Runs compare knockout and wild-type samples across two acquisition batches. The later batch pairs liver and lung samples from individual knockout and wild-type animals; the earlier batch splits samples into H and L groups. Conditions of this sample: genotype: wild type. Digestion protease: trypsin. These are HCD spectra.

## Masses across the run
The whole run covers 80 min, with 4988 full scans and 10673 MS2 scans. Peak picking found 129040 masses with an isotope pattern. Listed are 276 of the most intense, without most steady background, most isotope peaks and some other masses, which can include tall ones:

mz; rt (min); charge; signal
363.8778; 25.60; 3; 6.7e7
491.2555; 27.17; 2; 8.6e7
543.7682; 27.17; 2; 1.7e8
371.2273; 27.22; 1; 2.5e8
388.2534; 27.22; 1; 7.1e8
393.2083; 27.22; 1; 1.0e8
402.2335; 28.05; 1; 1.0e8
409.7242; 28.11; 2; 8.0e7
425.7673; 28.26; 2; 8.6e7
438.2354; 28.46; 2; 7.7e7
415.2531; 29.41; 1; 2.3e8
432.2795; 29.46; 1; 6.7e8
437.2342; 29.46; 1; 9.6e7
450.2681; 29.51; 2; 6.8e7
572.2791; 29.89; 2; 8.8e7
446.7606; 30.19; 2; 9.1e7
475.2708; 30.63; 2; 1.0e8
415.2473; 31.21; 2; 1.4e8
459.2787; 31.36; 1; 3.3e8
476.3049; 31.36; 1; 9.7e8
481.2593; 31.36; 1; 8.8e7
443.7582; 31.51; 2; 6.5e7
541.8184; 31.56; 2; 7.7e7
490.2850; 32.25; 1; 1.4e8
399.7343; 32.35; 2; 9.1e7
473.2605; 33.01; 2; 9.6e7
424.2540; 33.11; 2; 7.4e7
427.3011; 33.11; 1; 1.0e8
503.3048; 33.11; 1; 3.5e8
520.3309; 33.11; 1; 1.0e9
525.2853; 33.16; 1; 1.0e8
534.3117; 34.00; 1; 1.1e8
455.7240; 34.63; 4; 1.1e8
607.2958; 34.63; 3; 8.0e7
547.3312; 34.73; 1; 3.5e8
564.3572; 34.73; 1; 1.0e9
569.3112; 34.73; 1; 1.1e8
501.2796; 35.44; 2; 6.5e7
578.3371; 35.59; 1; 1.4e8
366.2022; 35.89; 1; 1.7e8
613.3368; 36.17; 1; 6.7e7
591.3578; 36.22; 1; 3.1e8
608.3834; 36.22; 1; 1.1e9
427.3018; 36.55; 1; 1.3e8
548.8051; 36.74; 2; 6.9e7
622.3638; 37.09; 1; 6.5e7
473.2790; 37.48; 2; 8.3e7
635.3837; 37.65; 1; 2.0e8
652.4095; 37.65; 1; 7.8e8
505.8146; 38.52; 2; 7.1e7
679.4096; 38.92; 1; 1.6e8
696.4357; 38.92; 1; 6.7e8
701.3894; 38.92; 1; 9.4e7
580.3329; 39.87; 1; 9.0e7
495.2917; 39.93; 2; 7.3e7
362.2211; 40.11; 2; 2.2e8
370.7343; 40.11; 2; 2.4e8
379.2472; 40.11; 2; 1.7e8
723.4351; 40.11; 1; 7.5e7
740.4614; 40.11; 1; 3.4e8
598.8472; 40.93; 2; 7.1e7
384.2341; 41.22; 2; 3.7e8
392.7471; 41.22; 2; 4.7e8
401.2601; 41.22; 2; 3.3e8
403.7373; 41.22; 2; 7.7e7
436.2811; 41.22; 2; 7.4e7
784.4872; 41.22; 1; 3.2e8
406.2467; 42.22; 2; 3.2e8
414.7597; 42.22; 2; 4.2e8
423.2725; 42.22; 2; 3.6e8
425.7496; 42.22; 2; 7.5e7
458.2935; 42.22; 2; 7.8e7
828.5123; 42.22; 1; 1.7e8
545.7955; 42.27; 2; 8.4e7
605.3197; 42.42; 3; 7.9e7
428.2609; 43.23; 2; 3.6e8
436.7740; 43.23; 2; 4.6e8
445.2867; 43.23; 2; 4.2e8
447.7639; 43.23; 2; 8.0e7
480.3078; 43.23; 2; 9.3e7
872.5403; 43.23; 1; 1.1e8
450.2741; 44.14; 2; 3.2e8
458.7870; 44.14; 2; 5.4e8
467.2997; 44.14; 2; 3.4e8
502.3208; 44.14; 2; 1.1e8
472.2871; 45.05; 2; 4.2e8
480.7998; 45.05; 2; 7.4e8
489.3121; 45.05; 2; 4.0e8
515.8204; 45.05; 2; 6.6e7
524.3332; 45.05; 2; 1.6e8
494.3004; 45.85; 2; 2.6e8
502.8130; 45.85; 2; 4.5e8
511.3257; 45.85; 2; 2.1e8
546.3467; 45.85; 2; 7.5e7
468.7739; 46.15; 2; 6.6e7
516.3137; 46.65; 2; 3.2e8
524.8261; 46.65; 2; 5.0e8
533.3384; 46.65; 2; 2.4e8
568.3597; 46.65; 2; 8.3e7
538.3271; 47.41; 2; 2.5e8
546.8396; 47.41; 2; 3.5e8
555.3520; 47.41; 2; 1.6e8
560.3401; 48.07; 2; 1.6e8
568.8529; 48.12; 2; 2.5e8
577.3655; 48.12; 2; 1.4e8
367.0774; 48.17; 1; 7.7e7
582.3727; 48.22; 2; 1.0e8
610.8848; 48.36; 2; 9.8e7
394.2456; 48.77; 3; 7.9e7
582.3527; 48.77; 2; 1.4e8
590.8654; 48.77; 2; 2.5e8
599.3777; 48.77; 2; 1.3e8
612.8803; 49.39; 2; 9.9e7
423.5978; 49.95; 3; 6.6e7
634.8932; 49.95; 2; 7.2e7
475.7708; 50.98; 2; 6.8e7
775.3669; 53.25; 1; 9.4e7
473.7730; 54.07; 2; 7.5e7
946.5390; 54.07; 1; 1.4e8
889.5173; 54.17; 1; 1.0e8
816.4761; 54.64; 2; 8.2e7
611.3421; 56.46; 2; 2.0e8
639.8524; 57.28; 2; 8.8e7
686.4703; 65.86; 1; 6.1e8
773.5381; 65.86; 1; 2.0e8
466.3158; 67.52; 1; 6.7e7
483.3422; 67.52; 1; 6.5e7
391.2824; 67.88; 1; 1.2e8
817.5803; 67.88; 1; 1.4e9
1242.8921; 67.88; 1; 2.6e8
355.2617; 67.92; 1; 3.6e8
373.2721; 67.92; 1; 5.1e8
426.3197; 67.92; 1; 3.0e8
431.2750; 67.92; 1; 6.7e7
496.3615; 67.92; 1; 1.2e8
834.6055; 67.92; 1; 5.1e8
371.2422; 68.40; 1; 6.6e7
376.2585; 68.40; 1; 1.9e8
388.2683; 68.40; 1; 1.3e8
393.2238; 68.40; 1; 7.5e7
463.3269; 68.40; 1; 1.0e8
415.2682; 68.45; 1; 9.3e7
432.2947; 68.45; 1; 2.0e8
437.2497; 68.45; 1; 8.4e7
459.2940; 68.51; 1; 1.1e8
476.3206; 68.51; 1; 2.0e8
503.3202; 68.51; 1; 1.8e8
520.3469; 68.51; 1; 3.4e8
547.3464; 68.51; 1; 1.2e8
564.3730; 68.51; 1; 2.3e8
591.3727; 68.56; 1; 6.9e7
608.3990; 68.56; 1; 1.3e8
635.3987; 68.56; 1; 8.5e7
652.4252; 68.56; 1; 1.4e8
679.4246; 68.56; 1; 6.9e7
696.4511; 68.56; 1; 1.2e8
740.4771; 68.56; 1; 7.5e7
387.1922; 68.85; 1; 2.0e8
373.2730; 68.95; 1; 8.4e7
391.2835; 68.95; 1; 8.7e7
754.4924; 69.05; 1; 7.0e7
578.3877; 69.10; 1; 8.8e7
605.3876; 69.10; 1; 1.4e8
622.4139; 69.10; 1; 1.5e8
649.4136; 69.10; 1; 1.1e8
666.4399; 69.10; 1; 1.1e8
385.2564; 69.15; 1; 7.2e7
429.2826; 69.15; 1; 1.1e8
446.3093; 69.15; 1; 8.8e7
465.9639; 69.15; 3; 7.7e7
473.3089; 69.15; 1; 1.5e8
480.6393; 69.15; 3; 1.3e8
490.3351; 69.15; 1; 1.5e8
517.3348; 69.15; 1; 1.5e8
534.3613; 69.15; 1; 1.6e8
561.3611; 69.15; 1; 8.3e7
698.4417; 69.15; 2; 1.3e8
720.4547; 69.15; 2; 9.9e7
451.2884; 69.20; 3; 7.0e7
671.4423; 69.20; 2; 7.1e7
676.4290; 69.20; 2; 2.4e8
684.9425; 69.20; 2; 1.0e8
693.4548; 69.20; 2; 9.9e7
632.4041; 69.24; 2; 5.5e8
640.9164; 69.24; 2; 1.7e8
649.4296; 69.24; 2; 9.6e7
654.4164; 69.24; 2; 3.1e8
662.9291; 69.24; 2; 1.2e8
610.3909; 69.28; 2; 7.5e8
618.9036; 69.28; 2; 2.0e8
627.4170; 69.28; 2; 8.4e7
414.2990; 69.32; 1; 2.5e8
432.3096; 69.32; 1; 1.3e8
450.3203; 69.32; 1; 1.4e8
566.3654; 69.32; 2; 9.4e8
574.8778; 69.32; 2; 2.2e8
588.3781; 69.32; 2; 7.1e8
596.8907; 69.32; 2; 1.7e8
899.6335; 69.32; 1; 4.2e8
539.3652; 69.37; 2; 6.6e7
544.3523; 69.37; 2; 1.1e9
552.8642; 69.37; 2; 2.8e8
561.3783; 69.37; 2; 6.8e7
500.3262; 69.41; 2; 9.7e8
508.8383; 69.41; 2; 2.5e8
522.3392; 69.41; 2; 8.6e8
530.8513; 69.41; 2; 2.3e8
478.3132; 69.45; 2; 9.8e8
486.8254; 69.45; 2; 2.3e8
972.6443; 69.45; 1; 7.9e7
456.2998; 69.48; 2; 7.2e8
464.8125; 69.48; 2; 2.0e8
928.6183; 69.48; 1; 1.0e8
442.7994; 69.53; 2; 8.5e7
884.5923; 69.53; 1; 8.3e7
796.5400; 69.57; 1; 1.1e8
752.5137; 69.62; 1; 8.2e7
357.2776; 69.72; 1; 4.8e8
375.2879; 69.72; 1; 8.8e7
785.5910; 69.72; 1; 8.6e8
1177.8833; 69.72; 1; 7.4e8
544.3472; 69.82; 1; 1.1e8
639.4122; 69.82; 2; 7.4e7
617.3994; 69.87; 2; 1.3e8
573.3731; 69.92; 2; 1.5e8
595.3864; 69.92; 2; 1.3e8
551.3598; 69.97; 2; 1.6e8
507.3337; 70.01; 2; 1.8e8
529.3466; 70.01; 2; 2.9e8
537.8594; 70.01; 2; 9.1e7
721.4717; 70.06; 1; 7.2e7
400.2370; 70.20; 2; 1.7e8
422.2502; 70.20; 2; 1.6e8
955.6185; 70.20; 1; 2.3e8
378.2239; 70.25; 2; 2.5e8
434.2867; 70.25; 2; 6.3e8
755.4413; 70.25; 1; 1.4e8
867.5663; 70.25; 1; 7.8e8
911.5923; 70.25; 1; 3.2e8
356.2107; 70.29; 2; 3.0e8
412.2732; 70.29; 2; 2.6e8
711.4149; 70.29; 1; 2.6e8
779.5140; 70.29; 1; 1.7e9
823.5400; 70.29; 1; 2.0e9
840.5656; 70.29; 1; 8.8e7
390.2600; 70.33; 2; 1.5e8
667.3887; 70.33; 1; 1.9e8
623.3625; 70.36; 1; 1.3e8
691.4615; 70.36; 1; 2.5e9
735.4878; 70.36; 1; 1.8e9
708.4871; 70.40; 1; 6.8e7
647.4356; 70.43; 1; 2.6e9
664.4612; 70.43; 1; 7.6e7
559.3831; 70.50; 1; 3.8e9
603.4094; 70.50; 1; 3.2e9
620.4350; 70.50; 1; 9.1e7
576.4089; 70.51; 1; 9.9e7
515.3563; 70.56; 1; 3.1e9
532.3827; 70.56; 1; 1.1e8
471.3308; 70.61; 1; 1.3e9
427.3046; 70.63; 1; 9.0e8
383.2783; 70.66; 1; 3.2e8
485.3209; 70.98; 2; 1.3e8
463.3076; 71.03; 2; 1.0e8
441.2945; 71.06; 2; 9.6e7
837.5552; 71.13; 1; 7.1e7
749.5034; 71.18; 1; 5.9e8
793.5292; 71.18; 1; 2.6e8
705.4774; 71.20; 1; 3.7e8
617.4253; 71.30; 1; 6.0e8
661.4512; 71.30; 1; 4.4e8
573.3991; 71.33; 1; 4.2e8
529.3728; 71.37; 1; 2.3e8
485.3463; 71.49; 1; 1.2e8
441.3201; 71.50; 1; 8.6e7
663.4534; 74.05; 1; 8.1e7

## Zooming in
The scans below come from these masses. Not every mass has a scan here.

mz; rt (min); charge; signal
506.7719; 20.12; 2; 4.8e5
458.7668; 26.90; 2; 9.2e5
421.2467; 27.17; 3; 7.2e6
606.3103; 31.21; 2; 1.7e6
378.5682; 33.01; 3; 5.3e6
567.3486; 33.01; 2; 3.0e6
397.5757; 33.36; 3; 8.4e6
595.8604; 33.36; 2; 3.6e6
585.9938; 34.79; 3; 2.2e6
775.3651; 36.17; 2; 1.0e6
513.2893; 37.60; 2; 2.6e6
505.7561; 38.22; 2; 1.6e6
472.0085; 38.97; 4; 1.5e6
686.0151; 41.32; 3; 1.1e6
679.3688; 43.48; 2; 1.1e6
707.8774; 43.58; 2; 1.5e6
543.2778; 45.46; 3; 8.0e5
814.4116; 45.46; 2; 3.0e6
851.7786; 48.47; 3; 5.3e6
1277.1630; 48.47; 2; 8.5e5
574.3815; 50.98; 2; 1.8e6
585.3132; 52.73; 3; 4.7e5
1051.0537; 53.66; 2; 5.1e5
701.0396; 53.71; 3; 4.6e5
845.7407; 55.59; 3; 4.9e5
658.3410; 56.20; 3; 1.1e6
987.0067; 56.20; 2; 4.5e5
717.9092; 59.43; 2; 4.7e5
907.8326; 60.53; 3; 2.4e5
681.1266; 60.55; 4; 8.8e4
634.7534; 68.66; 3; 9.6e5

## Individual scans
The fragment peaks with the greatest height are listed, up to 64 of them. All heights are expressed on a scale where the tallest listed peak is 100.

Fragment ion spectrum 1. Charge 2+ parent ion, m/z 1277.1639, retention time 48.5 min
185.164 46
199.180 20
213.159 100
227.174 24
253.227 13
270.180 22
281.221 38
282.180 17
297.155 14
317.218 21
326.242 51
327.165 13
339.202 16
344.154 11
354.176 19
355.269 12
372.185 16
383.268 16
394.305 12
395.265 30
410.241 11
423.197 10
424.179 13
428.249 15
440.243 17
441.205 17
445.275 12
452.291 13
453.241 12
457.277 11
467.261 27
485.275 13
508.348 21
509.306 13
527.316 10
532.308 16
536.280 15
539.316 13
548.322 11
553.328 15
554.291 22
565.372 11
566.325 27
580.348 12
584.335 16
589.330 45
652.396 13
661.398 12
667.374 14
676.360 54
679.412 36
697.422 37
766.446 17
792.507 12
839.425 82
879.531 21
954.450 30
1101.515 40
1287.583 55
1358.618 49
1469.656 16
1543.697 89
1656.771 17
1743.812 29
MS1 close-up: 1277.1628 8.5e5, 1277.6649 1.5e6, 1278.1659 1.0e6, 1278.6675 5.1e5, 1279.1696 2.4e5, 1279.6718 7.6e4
Ranked matches: {"VLILGSGGLSIGQAGEFDYSGSQAVK": "confident"}
Peaks accounted for:
213.16,b2
1543.70,y15
839.43,y8
1287.58,y12
676.36,y7
326.24,b3
1358.62,y13
185.16,a2
589.33,y6
1101.52,y10
697.42,b8
679.41,b8-H2O
954.45,y9
1743.81,y17
227.17,int LI
317.22,y3
879.53,b10-H2O
199.18,int LI-CO
1656.77,y16
1469.66,y14-NH3
532.31,y5
428.25,y4-NH3
445.28,y4
565.37,b6-H2O
344.15,int GSQA

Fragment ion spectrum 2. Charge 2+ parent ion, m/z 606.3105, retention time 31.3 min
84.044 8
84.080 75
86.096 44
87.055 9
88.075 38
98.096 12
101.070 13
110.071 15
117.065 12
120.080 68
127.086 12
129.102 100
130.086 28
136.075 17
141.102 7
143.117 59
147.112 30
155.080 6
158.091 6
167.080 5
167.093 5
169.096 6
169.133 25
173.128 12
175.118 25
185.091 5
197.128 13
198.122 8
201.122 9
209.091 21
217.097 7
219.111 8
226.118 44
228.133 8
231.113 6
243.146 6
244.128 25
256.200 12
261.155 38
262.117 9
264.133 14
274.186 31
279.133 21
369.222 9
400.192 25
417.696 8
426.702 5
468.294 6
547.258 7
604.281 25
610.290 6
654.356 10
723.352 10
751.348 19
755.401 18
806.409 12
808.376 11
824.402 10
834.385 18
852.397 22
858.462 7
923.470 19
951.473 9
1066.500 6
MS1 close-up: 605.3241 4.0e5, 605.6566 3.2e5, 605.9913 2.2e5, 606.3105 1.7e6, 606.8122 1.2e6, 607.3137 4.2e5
Ranked matches: {"(+57.02)-RADFGFTVNK": "tentative", "RAD(+57.02)FGFTVNK": "doubtful"}
Peaks accounted for (best match):
129.10,y1-H2O
84.08,immonium K-NH3
120.08,immonium F
261.16,y2
147.11,y1
130.09,y1-NH3
400.19,b3
604.28,b5
244.13,y2-NH3
852.40,b7
923.47,a8
751.35,b6
834.39,b7-H2O
824.40,a7
723.35,a6
87.06,immonium N
951.47,b8
417.70,b7-H2O^2+
547.26,b4
243.15,y2-H2O
426.70,b7^2+

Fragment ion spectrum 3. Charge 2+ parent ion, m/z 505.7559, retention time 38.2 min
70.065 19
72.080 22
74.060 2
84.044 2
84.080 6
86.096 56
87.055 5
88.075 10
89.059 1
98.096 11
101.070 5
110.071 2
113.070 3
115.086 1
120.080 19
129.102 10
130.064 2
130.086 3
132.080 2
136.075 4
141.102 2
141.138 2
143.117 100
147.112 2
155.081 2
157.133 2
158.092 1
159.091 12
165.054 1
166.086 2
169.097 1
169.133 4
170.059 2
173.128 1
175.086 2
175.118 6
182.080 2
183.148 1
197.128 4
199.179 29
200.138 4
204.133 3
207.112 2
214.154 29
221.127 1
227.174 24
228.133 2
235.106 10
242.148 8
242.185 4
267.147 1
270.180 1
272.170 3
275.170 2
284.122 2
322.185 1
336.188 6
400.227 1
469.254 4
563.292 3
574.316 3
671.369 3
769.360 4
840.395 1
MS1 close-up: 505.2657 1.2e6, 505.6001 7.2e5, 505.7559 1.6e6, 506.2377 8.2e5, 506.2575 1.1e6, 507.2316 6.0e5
Ranked matches: {"(+57.02)-LAANDFFR": "tentative"}
Peaks accounted for:
143.12,a1
86.10,immonium L/I
214.15,a2
120.08,immonium F
242.15,b2
175.12,y1
87.06,immonium N
469.25,y3
769.36,y6
840.40,y7
158.09,y1-NH3
322.19,y2

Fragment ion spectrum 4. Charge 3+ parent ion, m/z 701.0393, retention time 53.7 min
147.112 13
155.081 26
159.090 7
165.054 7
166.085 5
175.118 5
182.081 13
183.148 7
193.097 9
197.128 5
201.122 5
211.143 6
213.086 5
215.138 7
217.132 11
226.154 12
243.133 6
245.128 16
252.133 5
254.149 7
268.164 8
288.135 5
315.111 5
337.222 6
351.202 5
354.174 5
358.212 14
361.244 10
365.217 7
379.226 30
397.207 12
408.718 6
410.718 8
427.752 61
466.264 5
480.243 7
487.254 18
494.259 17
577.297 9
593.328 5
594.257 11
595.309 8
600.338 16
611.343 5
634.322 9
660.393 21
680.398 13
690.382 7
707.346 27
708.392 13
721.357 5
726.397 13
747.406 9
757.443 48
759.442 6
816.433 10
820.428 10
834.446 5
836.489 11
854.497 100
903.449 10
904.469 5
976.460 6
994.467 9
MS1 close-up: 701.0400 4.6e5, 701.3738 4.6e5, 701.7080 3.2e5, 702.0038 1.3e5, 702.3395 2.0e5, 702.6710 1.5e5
Ranked matches: {"IPFLEFSC(+57.02)PGVPPGLETLK": "confident"}
Peaks accounted for:
854.50,y8
427.75,y8^2+
757.44,y7
379.23,y7^2+
155.08,int PG
660.39,y6
487.25,int PFLE
494.26,int PPGLE
245.13,int PF
600.34,b5
358.21,b3
147.11,y1
397.21,int PGLE
217.13,int PF-CO
836.49,y8-H2O
816.43,b7-H2O
361.24,y3
747.41,b6
634.32,int PFLEF
994.47,b8
595.31,int PPGLET
268.16,int PGL
365.22,int PPGL
254.15,int PGV
183.15,a2
215.14,int TL
243.13,int LE
211.14,b2
976.46,b8-H2O
197.13,int VP
721.36,int PFLEFS
315.11,int C(+57.02)PG
351.20,int PGVP
252.13,int PPG

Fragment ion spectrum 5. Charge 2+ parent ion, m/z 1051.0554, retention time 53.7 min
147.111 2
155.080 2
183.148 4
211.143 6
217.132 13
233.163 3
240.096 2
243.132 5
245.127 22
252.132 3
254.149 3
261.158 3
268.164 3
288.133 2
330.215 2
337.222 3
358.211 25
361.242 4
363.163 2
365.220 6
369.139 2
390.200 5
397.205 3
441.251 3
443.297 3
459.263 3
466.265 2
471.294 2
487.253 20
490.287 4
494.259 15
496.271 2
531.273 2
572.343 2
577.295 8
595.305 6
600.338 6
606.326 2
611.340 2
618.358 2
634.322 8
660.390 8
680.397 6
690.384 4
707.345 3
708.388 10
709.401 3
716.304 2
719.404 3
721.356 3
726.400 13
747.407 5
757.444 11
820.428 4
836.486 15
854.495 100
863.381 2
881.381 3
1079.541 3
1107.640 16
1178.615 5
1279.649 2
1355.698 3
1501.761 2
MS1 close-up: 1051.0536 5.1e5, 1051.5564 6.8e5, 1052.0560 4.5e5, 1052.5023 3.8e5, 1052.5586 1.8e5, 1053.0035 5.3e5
Same neutral mass as scan 4, at another charge and at about the same time. Recurring here: scan 4's b3, b5, b6, y1, y3, y6, y7 and y8.
Ranked matches: {"IPFLEFSC(+57.02)PGVPPGLETLK": "confident"}
Peaks accounted for:
854.50,y8
358.21,b3
245.13,int PF
487.25,int PFLE
1107.64,y11
494.26,int PPGLE
836.49,y8-H2O
217.13,int PF-CO
757.44,y7
634.32,int PFLEF
660.39,y6
211.14,b2
600.34,b5
595.31,int PPGLET
747.41,b6
243.13,int LE
390.20,int FLE
183.15,a2
361.24,y3
490.29,y4
443.30,a4
397.21,int PGLE
233.16,int FL-CO
254.15,int PGV
268.16,int PGL
721.36,int PFLEFS
261.16,int FL
252.13,int PPG
471.29,b4
155.08,int PG
572.34,a5
147.11,y1
1501.76,y14
330.22,a3
611.34,int PGLETL

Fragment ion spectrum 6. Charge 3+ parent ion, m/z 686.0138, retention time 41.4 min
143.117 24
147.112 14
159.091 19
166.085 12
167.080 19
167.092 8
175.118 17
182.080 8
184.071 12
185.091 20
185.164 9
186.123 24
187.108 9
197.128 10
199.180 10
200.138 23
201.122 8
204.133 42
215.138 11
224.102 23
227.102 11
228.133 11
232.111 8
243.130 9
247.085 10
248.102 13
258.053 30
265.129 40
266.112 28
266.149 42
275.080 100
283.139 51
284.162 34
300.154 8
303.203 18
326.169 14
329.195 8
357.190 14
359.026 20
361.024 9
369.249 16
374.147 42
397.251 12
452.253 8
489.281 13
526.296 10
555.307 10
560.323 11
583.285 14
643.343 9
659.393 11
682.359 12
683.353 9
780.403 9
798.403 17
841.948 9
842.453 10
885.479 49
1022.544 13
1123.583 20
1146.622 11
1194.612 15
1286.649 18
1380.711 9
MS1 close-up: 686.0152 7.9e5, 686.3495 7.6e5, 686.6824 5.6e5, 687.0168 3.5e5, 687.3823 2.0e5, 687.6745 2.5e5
Ranked matches: {"NC(+57.02)VPSVIYTHPEVAWVGK": "confident"}
Peaks accounted for:
275.08,b2
885.48,y8
374.15,b3
204.13,y2
266.15,int VPS-H2O
284.16,int VPS
258.05,b2-NH3
186.12,y2-H2O
1123.58,y10
159.09,immonium W
303.20,y3
1286.65,y11
326.17,int PEV
147.11,y1
357.19,int VAW
583.29,int PEVAW
1022.54,y9
489.28,y4
682.36,int PEVAWV
659.39,y6
560.32,y5
842.45,y15^2+ 13C
247.09,a2
187.11,y2-NH3
841.95,y15^2+
300.15,int EVA

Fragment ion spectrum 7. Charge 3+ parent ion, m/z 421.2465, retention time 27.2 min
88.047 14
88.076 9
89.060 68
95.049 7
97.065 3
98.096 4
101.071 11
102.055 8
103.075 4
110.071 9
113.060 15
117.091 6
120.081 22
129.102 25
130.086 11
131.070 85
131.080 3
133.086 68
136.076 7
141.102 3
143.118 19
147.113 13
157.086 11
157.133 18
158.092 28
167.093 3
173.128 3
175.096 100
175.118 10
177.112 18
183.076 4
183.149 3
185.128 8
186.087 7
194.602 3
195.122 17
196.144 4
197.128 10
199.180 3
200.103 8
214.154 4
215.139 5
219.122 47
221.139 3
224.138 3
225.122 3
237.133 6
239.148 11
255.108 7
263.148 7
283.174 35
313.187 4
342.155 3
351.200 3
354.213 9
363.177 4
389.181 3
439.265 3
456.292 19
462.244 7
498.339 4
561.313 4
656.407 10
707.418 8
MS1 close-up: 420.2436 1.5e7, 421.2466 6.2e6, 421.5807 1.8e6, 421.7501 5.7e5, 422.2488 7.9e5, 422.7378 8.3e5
Ranked matches: {"LAQLEPGAHVVK": "doubtful"}
Peaks accounted for:
129.10,y1-H2O
157.13,a2
147.11,y1
130.09,y1-NH3
101.07,immonium Q
354.21,y7^2+
110.07,immonium H
707.42,y7
185.13,b2
102.06,immonium E
313.19,b3
173.13,y3^2+

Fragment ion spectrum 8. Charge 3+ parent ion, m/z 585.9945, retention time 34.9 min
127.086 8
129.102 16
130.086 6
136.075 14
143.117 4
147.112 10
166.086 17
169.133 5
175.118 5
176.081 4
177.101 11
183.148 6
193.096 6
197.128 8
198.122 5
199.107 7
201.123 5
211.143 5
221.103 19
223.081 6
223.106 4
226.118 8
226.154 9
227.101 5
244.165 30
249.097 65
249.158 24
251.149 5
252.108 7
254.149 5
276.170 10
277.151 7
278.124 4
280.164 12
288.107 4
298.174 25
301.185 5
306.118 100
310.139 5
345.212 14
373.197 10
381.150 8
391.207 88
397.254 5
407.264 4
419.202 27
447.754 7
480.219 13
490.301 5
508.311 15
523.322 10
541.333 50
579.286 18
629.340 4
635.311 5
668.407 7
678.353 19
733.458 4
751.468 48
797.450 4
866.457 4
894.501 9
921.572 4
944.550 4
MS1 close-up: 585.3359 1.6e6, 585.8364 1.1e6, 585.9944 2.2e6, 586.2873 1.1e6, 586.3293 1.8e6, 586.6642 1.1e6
Ranked matches: {"(+57.02)-GHEVVVIAPEASIHIK": "doubtful", "GH(+57.02)EVVVIAPEASIHIK": "doubtful"}
Peaks accounted for (best match):
678.35,b6
579.29,b5
129.10,y1-H2O
480.22,b4
147.11,y1
894.50,y8
381.15,b3
668.41,y6
447.75,y8^2+
252.11,b2
130.09,y1-NH3
397.25,y3
797.45,y7

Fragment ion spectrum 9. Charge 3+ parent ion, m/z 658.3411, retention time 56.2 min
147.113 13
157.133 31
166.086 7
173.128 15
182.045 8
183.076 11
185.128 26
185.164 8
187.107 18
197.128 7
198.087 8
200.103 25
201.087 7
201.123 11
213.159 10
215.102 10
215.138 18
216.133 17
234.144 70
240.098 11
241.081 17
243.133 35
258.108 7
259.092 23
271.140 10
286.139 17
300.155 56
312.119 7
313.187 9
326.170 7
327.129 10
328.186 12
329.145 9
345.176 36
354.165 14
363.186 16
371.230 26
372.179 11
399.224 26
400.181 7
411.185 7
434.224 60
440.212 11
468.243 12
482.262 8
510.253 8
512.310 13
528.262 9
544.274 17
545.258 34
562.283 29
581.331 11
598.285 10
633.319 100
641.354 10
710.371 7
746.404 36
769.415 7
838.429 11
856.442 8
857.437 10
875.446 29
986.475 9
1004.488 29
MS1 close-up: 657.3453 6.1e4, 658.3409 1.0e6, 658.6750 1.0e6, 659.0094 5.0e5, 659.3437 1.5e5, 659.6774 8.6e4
Ranked matches: {"LADVLEQSLEELAQAESK": "confident"}
Peaks accounted for:
633.32,y6
234.14,y2
434.22,y4
300.16,b3
345.18,y3-H2O
746.40,y7
243.13,int LE
545.26,y5-NH3
157.13,a2
562.28,y5
1004.49,y9
875.45,y8
399.22,b4
185.13,b2
371.23,a4
200.10,int AQ
259.09,int EE
215.14,int LE-CO
187.11,int DV-CO
286.14,int ADV
241.08,int EE-H2O
216.13,y2-H2O
544.27,y5-H2O
363.19,y3
173.13,int SL-CO
354.17,int LEE-H2O
512.31,b5
147.11,y1
328.19,int DVL
372.18,int LEE
183.08,int AE-H2O
240.10,int EQ-H2O
838.43,b8-H2O
201.12,int SL
641.35,b6
213.16,int VL
271.14,int AQA
215.10,int DV
857.44,y8-H2O
986.48,y9-H2O
313.19,int LAQ
329.15,int QAE
856.44,b8
185.16,int VL-CO
258.11,int EQ
400.18,int AQAE
201.09,int AE
769.42,b7

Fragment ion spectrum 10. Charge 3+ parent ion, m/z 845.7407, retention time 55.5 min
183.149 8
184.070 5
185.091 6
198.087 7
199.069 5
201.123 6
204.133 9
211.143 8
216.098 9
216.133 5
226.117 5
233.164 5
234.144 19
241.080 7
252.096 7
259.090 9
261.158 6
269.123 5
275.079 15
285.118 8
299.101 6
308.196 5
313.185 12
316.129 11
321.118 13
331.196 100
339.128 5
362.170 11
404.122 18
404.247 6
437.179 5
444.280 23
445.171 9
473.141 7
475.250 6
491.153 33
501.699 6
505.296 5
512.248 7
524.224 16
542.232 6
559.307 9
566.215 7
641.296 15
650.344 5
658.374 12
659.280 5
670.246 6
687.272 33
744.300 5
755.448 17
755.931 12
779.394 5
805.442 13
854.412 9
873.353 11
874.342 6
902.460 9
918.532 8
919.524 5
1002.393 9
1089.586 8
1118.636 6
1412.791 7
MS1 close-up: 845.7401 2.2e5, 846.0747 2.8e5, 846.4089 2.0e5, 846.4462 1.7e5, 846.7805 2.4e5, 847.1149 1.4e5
Ranked matches: {"(+57.02)-C(+57.02)GESPVWEEASQSLLFVDIPSK": "leaning"}
Peaks accounted for:
331.20,y3
491.15,b4
687.27,b6
444.28,y4
234.14,y2
404.12,b3
275.08,b2
805.44,y7
313.19,y3-H2O
658.37,y6
316.13,int WE
362.17,int FVD
873.35,b7
216.10,int SQ
559.31,y5
445.17,int WEE
259.09,int EE
1002.39,b8
918.53,y8
183.15,int IP-CO
211.14,int IP
512.25,int PVWE
473.14,b4-H2O
198.09,int SQ-H2O
241.08,int EE-H2O
261.16,int LF
201.12,int SL
475.25,int LFVD
1118.64,y10
185.09,int SP
233.16,int LF-CO
216.13,y2-H2O
659.28,a6

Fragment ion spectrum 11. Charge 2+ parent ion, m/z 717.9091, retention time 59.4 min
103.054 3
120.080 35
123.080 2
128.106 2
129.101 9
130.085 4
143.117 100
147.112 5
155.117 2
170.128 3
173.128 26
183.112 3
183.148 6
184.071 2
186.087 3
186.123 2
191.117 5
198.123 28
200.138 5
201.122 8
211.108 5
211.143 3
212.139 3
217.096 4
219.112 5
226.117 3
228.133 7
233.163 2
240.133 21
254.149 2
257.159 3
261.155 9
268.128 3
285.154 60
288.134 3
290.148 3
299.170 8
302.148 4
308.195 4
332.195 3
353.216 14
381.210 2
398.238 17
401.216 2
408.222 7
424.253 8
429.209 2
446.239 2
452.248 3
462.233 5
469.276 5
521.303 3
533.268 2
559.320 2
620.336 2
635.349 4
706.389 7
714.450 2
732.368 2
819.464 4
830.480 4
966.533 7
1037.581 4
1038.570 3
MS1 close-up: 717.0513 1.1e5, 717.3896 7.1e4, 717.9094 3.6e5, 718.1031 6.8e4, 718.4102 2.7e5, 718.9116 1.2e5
Ranked matches: {"(+57.02)-LNLAFIANLFNK": "leaning"}
Peaks accounted for:
143.12,a1
285.15,b2
120.08,immonium F
398.24,b3
261.16,y2
129.10,y1-H2O
299.17,int NLA
228.13,int NL
706.39,y6
966.53,y8
408.22,y3
219.11,int AF
469.28,b4
191.12,int AF-CO
147.11,y1
200.14,int NL-CO
1037.58,y9
635.35,y5
130.09,y1-NH3
819.46,y7
186.09,int AN
268.13,b2-NH3
332.20,int LAF
257.16,a2
452.25,b4-NH3
521.30,y4
381.21,b3-NH3
446.24,int NLAF

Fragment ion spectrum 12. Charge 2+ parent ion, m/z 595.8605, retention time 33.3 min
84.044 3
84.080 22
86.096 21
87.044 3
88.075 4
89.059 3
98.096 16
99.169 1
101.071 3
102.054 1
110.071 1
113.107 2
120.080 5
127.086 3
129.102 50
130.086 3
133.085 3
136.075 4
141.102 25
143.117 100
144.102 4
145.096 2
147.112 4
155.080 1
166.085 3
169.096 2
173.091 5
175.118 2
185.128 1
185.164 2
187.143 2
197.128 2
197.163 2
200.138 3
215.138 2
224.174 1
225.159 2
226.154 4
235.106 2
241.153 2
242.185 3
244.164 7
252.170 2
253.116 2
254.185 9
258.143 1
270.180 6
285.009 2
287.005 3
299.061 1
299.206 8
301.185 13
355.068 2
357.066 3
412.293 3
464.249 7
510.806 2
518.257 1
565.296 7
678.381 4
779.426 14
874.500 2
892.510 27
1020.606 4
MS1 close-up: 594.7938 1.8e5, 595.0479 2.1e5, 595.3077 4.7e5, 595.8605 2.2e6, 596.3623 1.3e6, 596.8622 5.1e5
Ranked matches: {"(+57.02)-IKLTITYGPK": "fairly confident"}
Peaks accounted for:
143.12,a1
129.10,y1-H2O
892.51,y8
84.08,immonium K-NH3
86.10,immonium L/I
779.43,y7
301.19,y3
299.21,b2
464.25,y4
565.30,y5
244.16,y2
1020.61,y9
136.08,immonium Y
147.11,y1
226.15,y2-H2O
678.38,y6
412.29,b3
127.09,int GP-CO
242.19,int KL
130.09,y1-NH3
215.14,int LT
874.50,y8-H2O
187.14,int LT-CO
197.13,int LT-H2O
510.81,y9^2+
155.08,int GP

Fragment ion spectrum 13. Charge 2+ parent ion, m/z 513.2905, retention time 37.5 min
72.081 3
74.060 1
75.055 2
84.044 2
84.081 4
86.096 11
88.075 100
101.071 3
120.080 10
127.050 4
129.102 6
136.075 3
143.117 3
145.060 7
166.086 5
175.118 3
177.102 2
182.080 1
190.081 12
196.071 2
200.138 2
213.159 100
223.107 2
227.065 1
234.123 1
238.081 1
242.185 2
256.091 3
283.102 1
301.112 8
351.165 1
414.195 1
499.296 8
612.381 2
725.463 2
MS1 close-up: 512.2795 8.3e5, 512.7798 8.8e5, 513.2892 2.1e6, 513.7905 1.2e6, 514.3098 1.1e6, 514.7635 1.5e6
Ranked matches: {"(+57.02)-DQLLPNLR": "tentative"}
Peaks accounted for:
86.10,immonium L/I
301.11,b2
499.30,y4
145.06,a1
101.07,immonium Q
175.12,y1
612.38,y5
725.46,y6
84.04,immonium Q-NH3
414.20,b3
283.10,b2-H2O

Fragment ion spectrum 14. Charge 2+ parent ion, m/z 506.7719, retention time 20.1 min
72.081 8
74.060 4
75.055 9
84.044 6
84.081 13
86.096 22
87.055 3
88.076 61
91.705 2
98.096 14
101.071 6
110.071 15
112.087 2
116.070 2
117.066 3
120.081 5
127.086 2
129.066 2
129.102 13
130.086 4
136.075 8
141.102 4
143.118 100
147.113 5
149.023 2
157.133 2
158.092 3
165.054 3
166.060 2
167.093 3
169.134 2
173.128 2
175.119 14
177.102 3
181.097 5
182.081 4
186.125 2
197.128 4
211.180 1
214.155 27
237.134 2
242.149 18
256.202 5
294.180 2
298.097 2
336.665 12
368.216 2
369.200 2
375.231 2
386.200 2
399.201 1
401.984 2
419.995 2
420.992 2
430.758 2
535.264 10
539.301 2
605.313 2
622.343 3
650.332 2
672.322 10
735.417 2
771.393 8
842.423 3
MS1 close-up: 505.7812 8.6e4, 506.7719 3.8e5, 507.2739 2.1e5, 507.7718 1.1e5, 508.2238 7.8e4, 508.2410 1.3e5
Ranked matches: {"(+57.02)-IAVHC(+57.02)TVR": "fairly confident"}
Peaks accounted for:
143.12,a1
214.16,a2
86.10,immonium L/I
242.15,b2
110.07,immonium H
175.12,y1
336.67,y5^2+
535.26,y4
672.32,y5
72.08,immonium V
771.39,y6
74.06,immonium T
158.09,y1-NH3
842.42,y7
237.13,int VH
112.09,immonium R-NH3
386.20,y6^2+
375.23,y3
298.10,int HC(+57.02)

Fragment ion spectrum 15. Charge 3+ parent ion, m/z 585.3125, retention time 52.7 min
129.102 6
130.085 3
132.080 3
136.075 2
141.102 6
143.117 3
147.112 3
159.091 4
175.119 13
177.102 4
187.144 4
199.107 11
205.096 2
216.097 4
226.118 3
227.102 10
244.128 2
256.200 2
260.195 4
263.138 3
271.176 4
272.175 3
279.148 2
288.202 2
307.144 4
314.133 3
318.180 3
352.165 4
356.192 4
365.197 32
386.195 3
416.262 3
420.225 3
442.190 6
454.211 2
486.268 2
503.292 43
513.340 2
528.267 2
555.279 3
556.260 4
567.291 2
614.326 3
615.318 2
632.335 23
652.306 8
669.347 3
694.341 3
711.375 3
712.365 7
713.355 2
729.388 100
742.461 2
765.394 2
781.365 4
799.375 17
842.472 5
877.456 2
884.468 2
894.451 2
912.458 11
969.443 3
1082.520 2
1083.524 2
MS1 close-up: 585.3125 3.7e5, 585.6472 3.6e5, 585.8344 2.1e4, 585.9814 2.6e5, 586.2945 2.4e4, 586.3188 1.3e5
Ranked matches: {"DKGFFGFLLPESQIR": "confident"}
Peaks accounted for:
729.39,y6
503.29,y4
365.20,y6^2+
632.34,y5
799.38,b7
175.12,y1
912.46,b8
227.10,b2-NH3
652.31,b6
712.37,y6-NH3
442.19,int PESQ
842.47,y7
216.10,b4-NH3^2+
177.10,int GF-CO
356.19,y6-H2O^2+
352.17,int GFF
271.18,y2-NH3
781.37,b7-H2O
614.33,y5-H2O
711.38,y6-H2O
555.28,int PESQI
226.12,b2-H2O
318.18,int GFL
416.26,y3
314.13,int PES
205.10,int GF
486.27,y4-NH3
288.20,y2
894.45,b8-H2O
244.13,b2
884.47,a8

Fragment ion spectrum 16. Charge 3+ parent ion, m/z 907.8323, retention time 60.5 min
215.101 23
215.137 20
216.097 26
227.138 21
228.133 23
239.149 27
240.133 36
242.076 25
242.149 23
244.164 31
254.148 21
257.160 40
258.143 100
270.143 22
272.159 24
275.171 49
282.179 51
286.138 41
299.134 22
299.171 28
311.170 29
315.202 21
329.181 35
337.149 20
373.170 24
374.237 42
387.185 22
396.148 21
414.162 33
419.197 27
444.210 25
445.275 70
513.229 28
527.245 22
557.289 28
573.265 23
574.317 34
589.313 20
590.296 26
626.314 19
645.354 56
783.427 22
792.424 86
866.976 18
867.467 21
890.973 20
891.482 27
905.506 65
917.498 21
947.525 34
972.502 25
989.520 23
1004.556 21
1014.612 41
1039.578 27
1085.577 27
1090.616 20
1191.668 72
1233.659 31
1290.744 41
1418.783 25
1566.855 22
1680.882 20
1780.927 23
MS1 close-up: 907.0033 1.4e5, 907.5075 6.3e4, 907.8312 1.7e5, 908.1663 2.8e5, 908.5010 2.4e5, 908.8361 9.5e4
Ranked matches: {"TAVDSGIALLTNFQVTK(+57.02)LFAEAVQK": "fairly confident"}
Peaks accounted for:
258.14,y2-NH3
792.42,y7
1191.67,y10
445.28,y4
905.51,y8
645.35,y6
275.17,y2
374.24,y3
286.14,int AVD
1290.74,y11
257.16,y2-H2O
329.18,int LTN
947.53,y16^2+
574.32,y5
244.16,a3
311.17,int LTN-H2O
557.29,y5-NH3
299.17,int AVQ
513.23,b6-H2O
1039.58,y18^2+
891.48,y15^2+ 13C
216.10,int TN
1418.78,y12
373.17,int AVDS
272.16,b3
215.10,int VD
1780.93,y15
242.15,int GIA
228.13,int QV
387.19,b4
783.43,y13^2+
254.15,b3-H2O
215.14,int LT
890.97,y15^2+
1090.62,y9
626.31,b7-H2O

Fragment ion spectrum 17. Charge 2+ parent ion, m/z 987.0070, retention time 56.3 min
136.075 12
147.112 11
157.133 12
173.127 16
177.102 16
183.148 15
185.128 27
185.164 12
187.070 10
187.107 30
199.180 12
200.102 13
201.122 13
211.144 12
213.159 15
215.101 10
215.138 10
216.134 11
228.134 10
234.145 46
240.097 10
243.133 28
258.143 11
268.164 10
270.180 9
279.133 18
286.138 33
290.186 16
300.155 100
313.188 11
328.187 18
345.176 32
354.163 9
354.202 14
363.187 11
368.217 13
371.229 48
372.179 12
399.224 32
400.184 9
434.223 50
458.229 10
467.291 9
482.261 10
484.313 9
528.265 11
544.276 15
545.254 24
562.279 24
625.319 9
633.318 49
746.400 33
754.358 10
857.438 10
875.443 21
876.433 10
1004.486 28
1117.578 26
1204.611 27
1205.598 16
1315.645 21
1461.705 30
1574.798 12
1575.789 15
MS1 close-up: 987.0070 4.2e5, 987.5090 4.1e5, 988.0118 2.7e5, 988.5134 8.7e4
Same neutral mass as scan 9, at another charge and at about the same time. Recurring here: that scan's y2, y3, y4, y5, y6, y7, y8 and y9.
Ranked matches: {"LADVLEQSLEELAQAESK": "confident"}
Peaks accounted for:
300.16,b3
434.22,y4
633.32,y6
371.23,a4
234.15,y2
286.14,int ADV
746.40,y7
399.22,b4
345.18,y3-H2O
1461.71,y13
187.11,int DV-CO
243.13,int LE
1004.49,y9
1204.61,y11
185.13,b2
1117.58,y10
562.28,y5
545.25,y5-NH3
875.44,y8
1315.65,y12-NH3
328.19,int DVL
173.13,int SL-CO
213.16,int VL
544.28,y5-H2O
1575.79,y14 13C
201.12,int SL
200.10,int AQ
157.13,a2
1574.80,y14
185.16,int VL-CO
147.11,y1
313.19,int LAQ
216.13,y2-H2O
363.19,y3
857.44,y8-H2O
215.10,int DV
187.07,int AD
215.14,int LE-CO
400.18,int AQAE

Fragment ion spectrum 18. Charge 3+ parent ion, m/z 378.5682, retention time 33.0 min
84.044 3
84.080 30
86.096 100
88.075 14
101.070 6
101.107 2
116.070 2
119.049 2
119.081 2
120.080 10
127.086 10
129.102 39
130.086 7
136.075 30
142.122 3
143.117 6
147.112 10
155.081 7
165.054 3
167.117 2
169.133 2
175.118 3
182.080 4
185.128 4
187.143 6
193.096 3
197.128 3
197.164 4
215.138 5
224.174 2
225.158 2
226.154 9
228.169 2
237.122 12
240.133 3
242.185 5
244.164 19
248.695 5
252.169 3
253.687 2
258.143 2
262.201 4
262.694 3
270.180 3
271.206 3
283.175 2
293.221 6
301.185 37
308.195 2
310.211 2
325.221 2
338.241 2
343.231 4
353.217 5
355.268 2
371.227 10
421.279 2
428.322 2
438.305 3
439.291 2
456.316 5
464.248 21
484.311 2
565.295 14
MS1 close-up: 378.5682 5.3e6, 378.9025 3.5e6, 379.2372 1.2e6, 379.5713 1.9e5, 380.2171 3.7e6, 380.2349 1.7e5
Compared with scan 12, the neutral mass is about 57.02 Da lighter. Recurring here: scan 12's y1, y2, y3, y4 and y5. Shifted by that mass: that scan's b2 to 242.19, b3 to 355.27.
Ranked matches: {"IKLTITYGPK": "confident"}
Peaks accounted for:
86.10,immonium L/I
129.10,y1-H2O
301.19,y3
84.08,immonium K-NH3
136.08,immonium Y
464.25,y4
244.16,y2
565.30,y5
147.11,y1
127.09,int GP-CO
226.15,y2-H2O
130.09,y1-NH3
155.08,int GP
187.14,int LT-CO
456.32,b4
215.14,int LT
242.19,b2
343.23,int KLT
438.31,b4-H2O
197.13,int LT-H2O
325.22,int KLT-H2O
428.32,a4
224.17,b2-H2O
283.18,y3-H2O
338.24,b3-NH3
225.16,b2-NH3
101.11,immonium K
169.13,b3-H2O^2+
355.27,b3
439.29,b4-NH3

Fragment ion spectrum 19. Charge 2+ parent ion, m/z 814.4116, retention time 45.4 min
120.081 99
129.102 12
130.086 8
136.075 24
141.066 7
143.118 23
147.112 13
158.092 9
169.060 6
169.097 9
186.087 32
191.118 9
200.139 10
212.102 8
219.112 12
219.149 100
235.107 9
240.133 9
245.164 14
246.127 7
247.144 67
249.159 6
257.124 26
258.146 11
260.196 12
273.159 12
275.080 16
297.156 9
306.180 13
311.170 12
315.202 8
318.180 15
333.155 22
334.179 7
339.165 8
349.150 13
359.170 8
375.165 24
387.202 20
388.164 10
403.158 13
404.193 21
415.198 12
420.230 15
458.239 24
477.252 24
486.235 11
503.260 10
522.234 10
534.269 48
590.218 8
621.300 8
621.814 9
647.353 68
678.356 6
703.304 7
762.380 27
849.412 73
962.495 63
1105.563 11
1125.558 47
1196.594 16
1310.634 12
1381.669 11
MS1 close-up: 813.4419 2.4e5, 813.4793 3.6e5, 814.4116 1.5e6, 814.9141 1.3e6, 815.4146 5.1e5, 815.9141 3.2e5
Ranked matches: {"VFANAYLSDLGGC(+57.02)IK": "confident"}
Peaks accounted for:
219.15,a2
120.08,immonium F
849.41,y8
647.35,y6
247.14,b2
962.50,y9
534.27,y5
1125.56,y10
186.09,int AN
762.38,y7
257.12,int ANA
477.25,y4
136.08,immonium Y
333.16,int FAN
404.19,int FANA
275.08,int GGC(+57.02)
1196.59,y11
318.18,b3
420.23,y3
147.11,y1
349.15,int NAY
219.11,int FA
129.10,y1-H2O
260.20,y2
1310.63,y12
415.20,b4-NH3
1381.67,y13
486.24,b5-NH3
503.26,b5
388.16,int LGGC(+57.02)
191.12,int FA-CO
158.09,int AN-CO
235.11,int AY
130.09,y1-NH3

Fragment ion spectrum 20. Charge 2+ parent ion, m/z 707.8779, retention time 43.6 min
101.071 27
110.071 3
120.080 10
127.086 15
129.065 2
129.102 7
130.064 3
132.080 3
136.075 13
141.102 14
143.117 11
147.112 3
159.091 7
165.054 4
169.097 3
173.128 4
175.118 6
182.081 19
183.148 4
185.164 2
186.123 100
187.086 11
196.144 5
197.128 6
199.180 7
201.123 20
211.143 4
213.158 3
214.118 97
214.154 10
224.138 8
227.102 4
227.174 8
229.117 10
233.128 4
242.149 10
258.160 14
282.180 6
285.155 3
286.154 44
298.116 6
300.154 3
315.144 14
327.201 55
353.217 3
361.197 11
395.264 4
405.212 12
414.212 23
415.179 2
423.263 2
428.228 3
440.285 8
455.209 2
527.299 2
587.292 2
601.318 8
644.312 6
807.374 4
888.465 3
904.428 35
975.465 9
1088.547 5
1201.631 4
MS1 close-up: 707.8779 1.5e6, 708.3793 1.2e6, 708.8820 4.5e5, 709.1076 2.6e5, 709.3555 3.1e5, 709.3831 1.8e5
Ranked matches: {"(+57.02)-GVILAPYGPEWR": "leaning"}
Peaks accounted for:
186.12,a2
214.12,b2
327.20,b3
904.43,y7
141.10,int AP-CO
136.08,immonium Y
361.20,y2
975.47,y8
227.17,int IL
440.29,b4
601.32,y10^2+
199.18,int IL-CO
159.09,immonium W
644.31,y5
282.18,int LAP
175.12,y1
1088.55,y9
227.10,int PE
395.26,int ILAP
1201.63,y10
807.37,y6
169.10,int AP
213.16,int VI
587.29,y4
185.16,int VI-CO

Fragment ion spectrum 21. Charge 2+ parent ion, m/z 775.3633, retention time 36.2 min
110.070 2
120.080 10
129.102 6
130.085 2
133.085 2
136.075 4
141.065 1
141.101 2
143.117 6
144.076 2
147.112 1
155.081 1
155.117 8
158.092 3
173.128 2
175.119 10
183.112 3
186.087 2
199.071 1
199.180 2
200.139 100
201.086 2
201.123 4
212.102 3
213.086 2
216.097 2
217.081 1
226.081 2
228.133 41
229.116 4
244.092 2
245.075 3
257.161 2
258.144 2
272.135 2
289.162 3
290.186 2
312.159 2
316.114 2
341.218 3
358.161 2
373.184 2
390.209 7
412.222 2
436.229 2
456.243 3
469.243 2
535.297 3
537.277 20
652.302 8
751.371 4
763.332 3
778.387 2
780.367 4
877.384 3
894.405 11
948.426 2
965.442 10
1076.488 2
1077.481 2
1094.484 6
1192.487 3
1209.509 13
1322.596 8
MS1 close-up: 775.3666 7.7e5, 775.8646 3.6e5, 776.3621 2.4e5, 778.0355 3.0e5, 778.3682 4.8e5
Ranked matches: {"(+57.02)-GLIDEANQDFTNR": "leaning"}
Peaks accounted for:
200.14,a2
228.13,b2
537.28,y4
1209.51,y10
894.41,y7
965.44,y8
120.08,immonium F
175.12,y1
652.30,y5
1322.60,y11
390.21,y3
1094.48,y9
780.37,y6
229.12,int ID
201.12,int ID-CO
245.08,int DE
456.24,b4
877.38,y7-NH3
289.16,y2
341.22,b3
763.33,y6-NH3
1192.49,y10-NH3
158.09,y1-NH3
272.14,y2-NH3
316.11,int DEA
186.09,int AN
358.16,int IDE
373.18,y3-NH3
244.09,int QD
201.09,int EA
216.10,int TN
217.08,int DE-CO

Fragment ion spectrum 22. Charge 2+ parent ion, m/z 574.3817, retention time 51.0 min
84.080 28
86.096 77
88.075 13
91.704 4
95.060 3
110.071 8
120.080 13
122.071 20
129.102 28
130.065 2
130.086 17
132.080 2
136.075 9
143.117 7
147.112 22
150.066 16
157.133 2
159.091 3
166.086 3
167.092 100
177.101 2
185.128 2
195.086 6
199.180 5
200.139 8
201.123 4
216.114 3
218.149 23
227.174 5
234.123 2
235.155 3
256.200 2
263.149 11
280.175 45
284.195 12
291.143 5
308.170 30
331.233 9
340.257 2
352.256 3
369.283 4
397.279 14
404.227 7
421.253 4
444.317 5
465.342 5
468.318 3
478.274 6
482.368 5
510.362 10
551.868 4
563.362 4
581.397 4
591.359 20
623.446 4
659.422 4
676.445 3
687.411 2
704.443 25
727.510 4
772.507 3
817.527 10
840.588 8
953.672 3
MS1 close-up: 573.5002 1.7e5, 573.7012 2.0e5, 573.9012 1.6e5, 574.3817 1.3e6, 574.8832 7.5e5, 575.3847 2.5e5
Ranked matches: {"(+57.02)-HLLGLLLIAK": "leaning", "H(+57.02)LLGLLLIAK": "doubtful"}
Peaks accounted for (best match):
167.09,a1
86.10,immonium L/I
280.18,a2
308.17,b2
129.10,y1-H2O
84.08,immonium K-NH3
704.44,b6
218.15,y2
147.11,y1
591.36,b5
130.09,y1-NH3
397.28,int LLGL
284.20,int LLG
817.53,b7
331.23,y3
110.07,immonium H
840.59,y8
200.14,y2-H2O
195.09,b1
478.27,b4
227.17,int LL
444.32,y4
199.18,int LL-CO
201.12,y2-NH3
421.25,b3
727.51,y7
563.36,a5
676.45,a6
953.67,y9
185.13,int IA
157.13,int IA-CO
340.26,int LLL

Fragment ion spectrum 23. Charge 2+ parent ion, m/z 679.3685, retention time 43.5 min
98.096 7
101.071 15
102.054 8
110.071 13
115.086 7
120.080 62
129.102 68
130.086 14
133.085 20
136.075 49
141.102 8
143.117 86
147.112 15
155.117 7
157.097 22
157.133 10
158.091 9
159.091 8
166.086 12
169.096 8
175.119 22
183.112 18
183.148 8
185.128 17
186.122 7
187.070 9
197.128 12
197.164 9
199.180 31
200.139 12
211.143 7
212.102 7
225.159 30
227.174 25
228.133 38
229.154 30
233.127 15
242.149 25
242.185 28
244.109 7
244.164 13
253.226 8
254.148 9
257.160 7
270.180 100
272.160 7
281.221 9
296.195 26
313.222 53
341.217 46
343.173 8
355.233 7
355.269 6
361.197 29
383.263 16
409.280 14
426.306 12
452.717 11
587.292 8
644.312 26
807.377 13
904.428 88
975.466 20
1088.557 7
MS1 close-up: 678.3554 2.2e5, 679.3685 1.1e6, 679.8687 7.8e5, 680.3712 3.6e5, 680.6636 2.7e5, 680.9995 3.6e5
Ranked matches: {"GVILAPYGPEWR": "confident"}
Peaks accounted for:
270.18,b3
904.43,y7
129.10,a2
136.08,immonium Y
361.20,y2
242.19,a3
644.31,y5
157.10,b2
175.12,y1
975.47,y8
383.26,b4
807.38,y6
452.72,y7^2+
158.09,y1-NH3
102.05,immonium E
587.29,y4
159.09,immonium W
1088.56,y9
355.27,a4

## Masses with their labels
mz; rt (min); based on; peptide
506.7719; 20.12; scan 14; (+57.02)-IAVHC(+57.02)TVR
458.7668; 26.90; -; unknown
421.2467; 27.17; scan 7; LAQLEPGAHVVK (only a guess)
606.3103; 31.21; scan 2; (+57.02)-RADFGFTVNK (only a guess)
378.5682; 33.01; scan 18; IKLTITYGPK
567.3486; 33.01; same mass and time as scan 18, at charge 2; IKLTITYGPK
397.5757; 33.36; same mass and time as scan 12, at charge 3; (+57.02)-IKLTITYGPK
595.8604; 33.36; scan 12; (+57.02)-IKLTITYGPK
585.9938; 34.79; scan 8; (+57.02)-GHEVVVIAPEASIHIK (only a guess)
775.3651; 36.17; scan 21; (+57.02)-GLIDEANQDFTNR (uncertain)
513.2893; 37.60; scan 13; (+57.02)-DQLLPNLR (only a guess)
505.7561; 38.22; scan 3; (+57.02)-LAANDFFR (uncertain)
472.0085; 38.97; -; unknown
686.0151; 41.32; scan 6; NC(+57.02)VPSVIYTHPEVAWVGK
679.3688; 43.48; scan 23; GVILAPYGPEWR
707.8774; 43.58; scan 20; (+57.02)-GVILAPYGPEWR (uncertain)
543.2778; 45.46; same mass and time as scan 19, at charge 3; VFANAYLSDLGGC(+57.02)IK
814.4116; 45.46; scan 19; VFANAYLSDLGGC(+57.02)IK
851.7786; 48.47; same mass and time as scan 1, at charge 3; VLILGSGGLSIGQAGEFDYSGSQAVK
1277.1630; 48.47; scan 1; VLILGSGGLSIGQAGEFDYSGSQAVK
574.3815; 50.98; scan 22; (+57.02)-HLLGLLLIAK (site uncertain)
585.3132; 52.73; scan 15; DKGFFGFLLPESQIR
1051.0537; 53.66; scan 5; IPFLEFSC(+57.02)PGVPPGLETLK
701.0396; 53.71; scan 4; IPFLEFSC(+57.02)PGVPPGLETLK
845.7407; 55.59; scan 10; (+57.02)-C(+57.02)GESPVWEEASQSLLFVDIPSK (uncertain)
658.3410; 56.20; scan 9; LADVLEQSLEELAQAESK
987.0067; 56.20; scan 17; LADVLEQSLEELAQAESK
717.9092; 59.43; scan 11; (+57.02)-LNLAFIANLFNK (uncertain)
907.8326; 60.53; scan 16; TAVDSGIALLTNFQVTK(+57.02)LFAEAVQK
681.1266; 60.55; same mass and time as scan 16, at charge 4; TAVDSGIALLTNFQVTK(+57.02)LFAEAVQK
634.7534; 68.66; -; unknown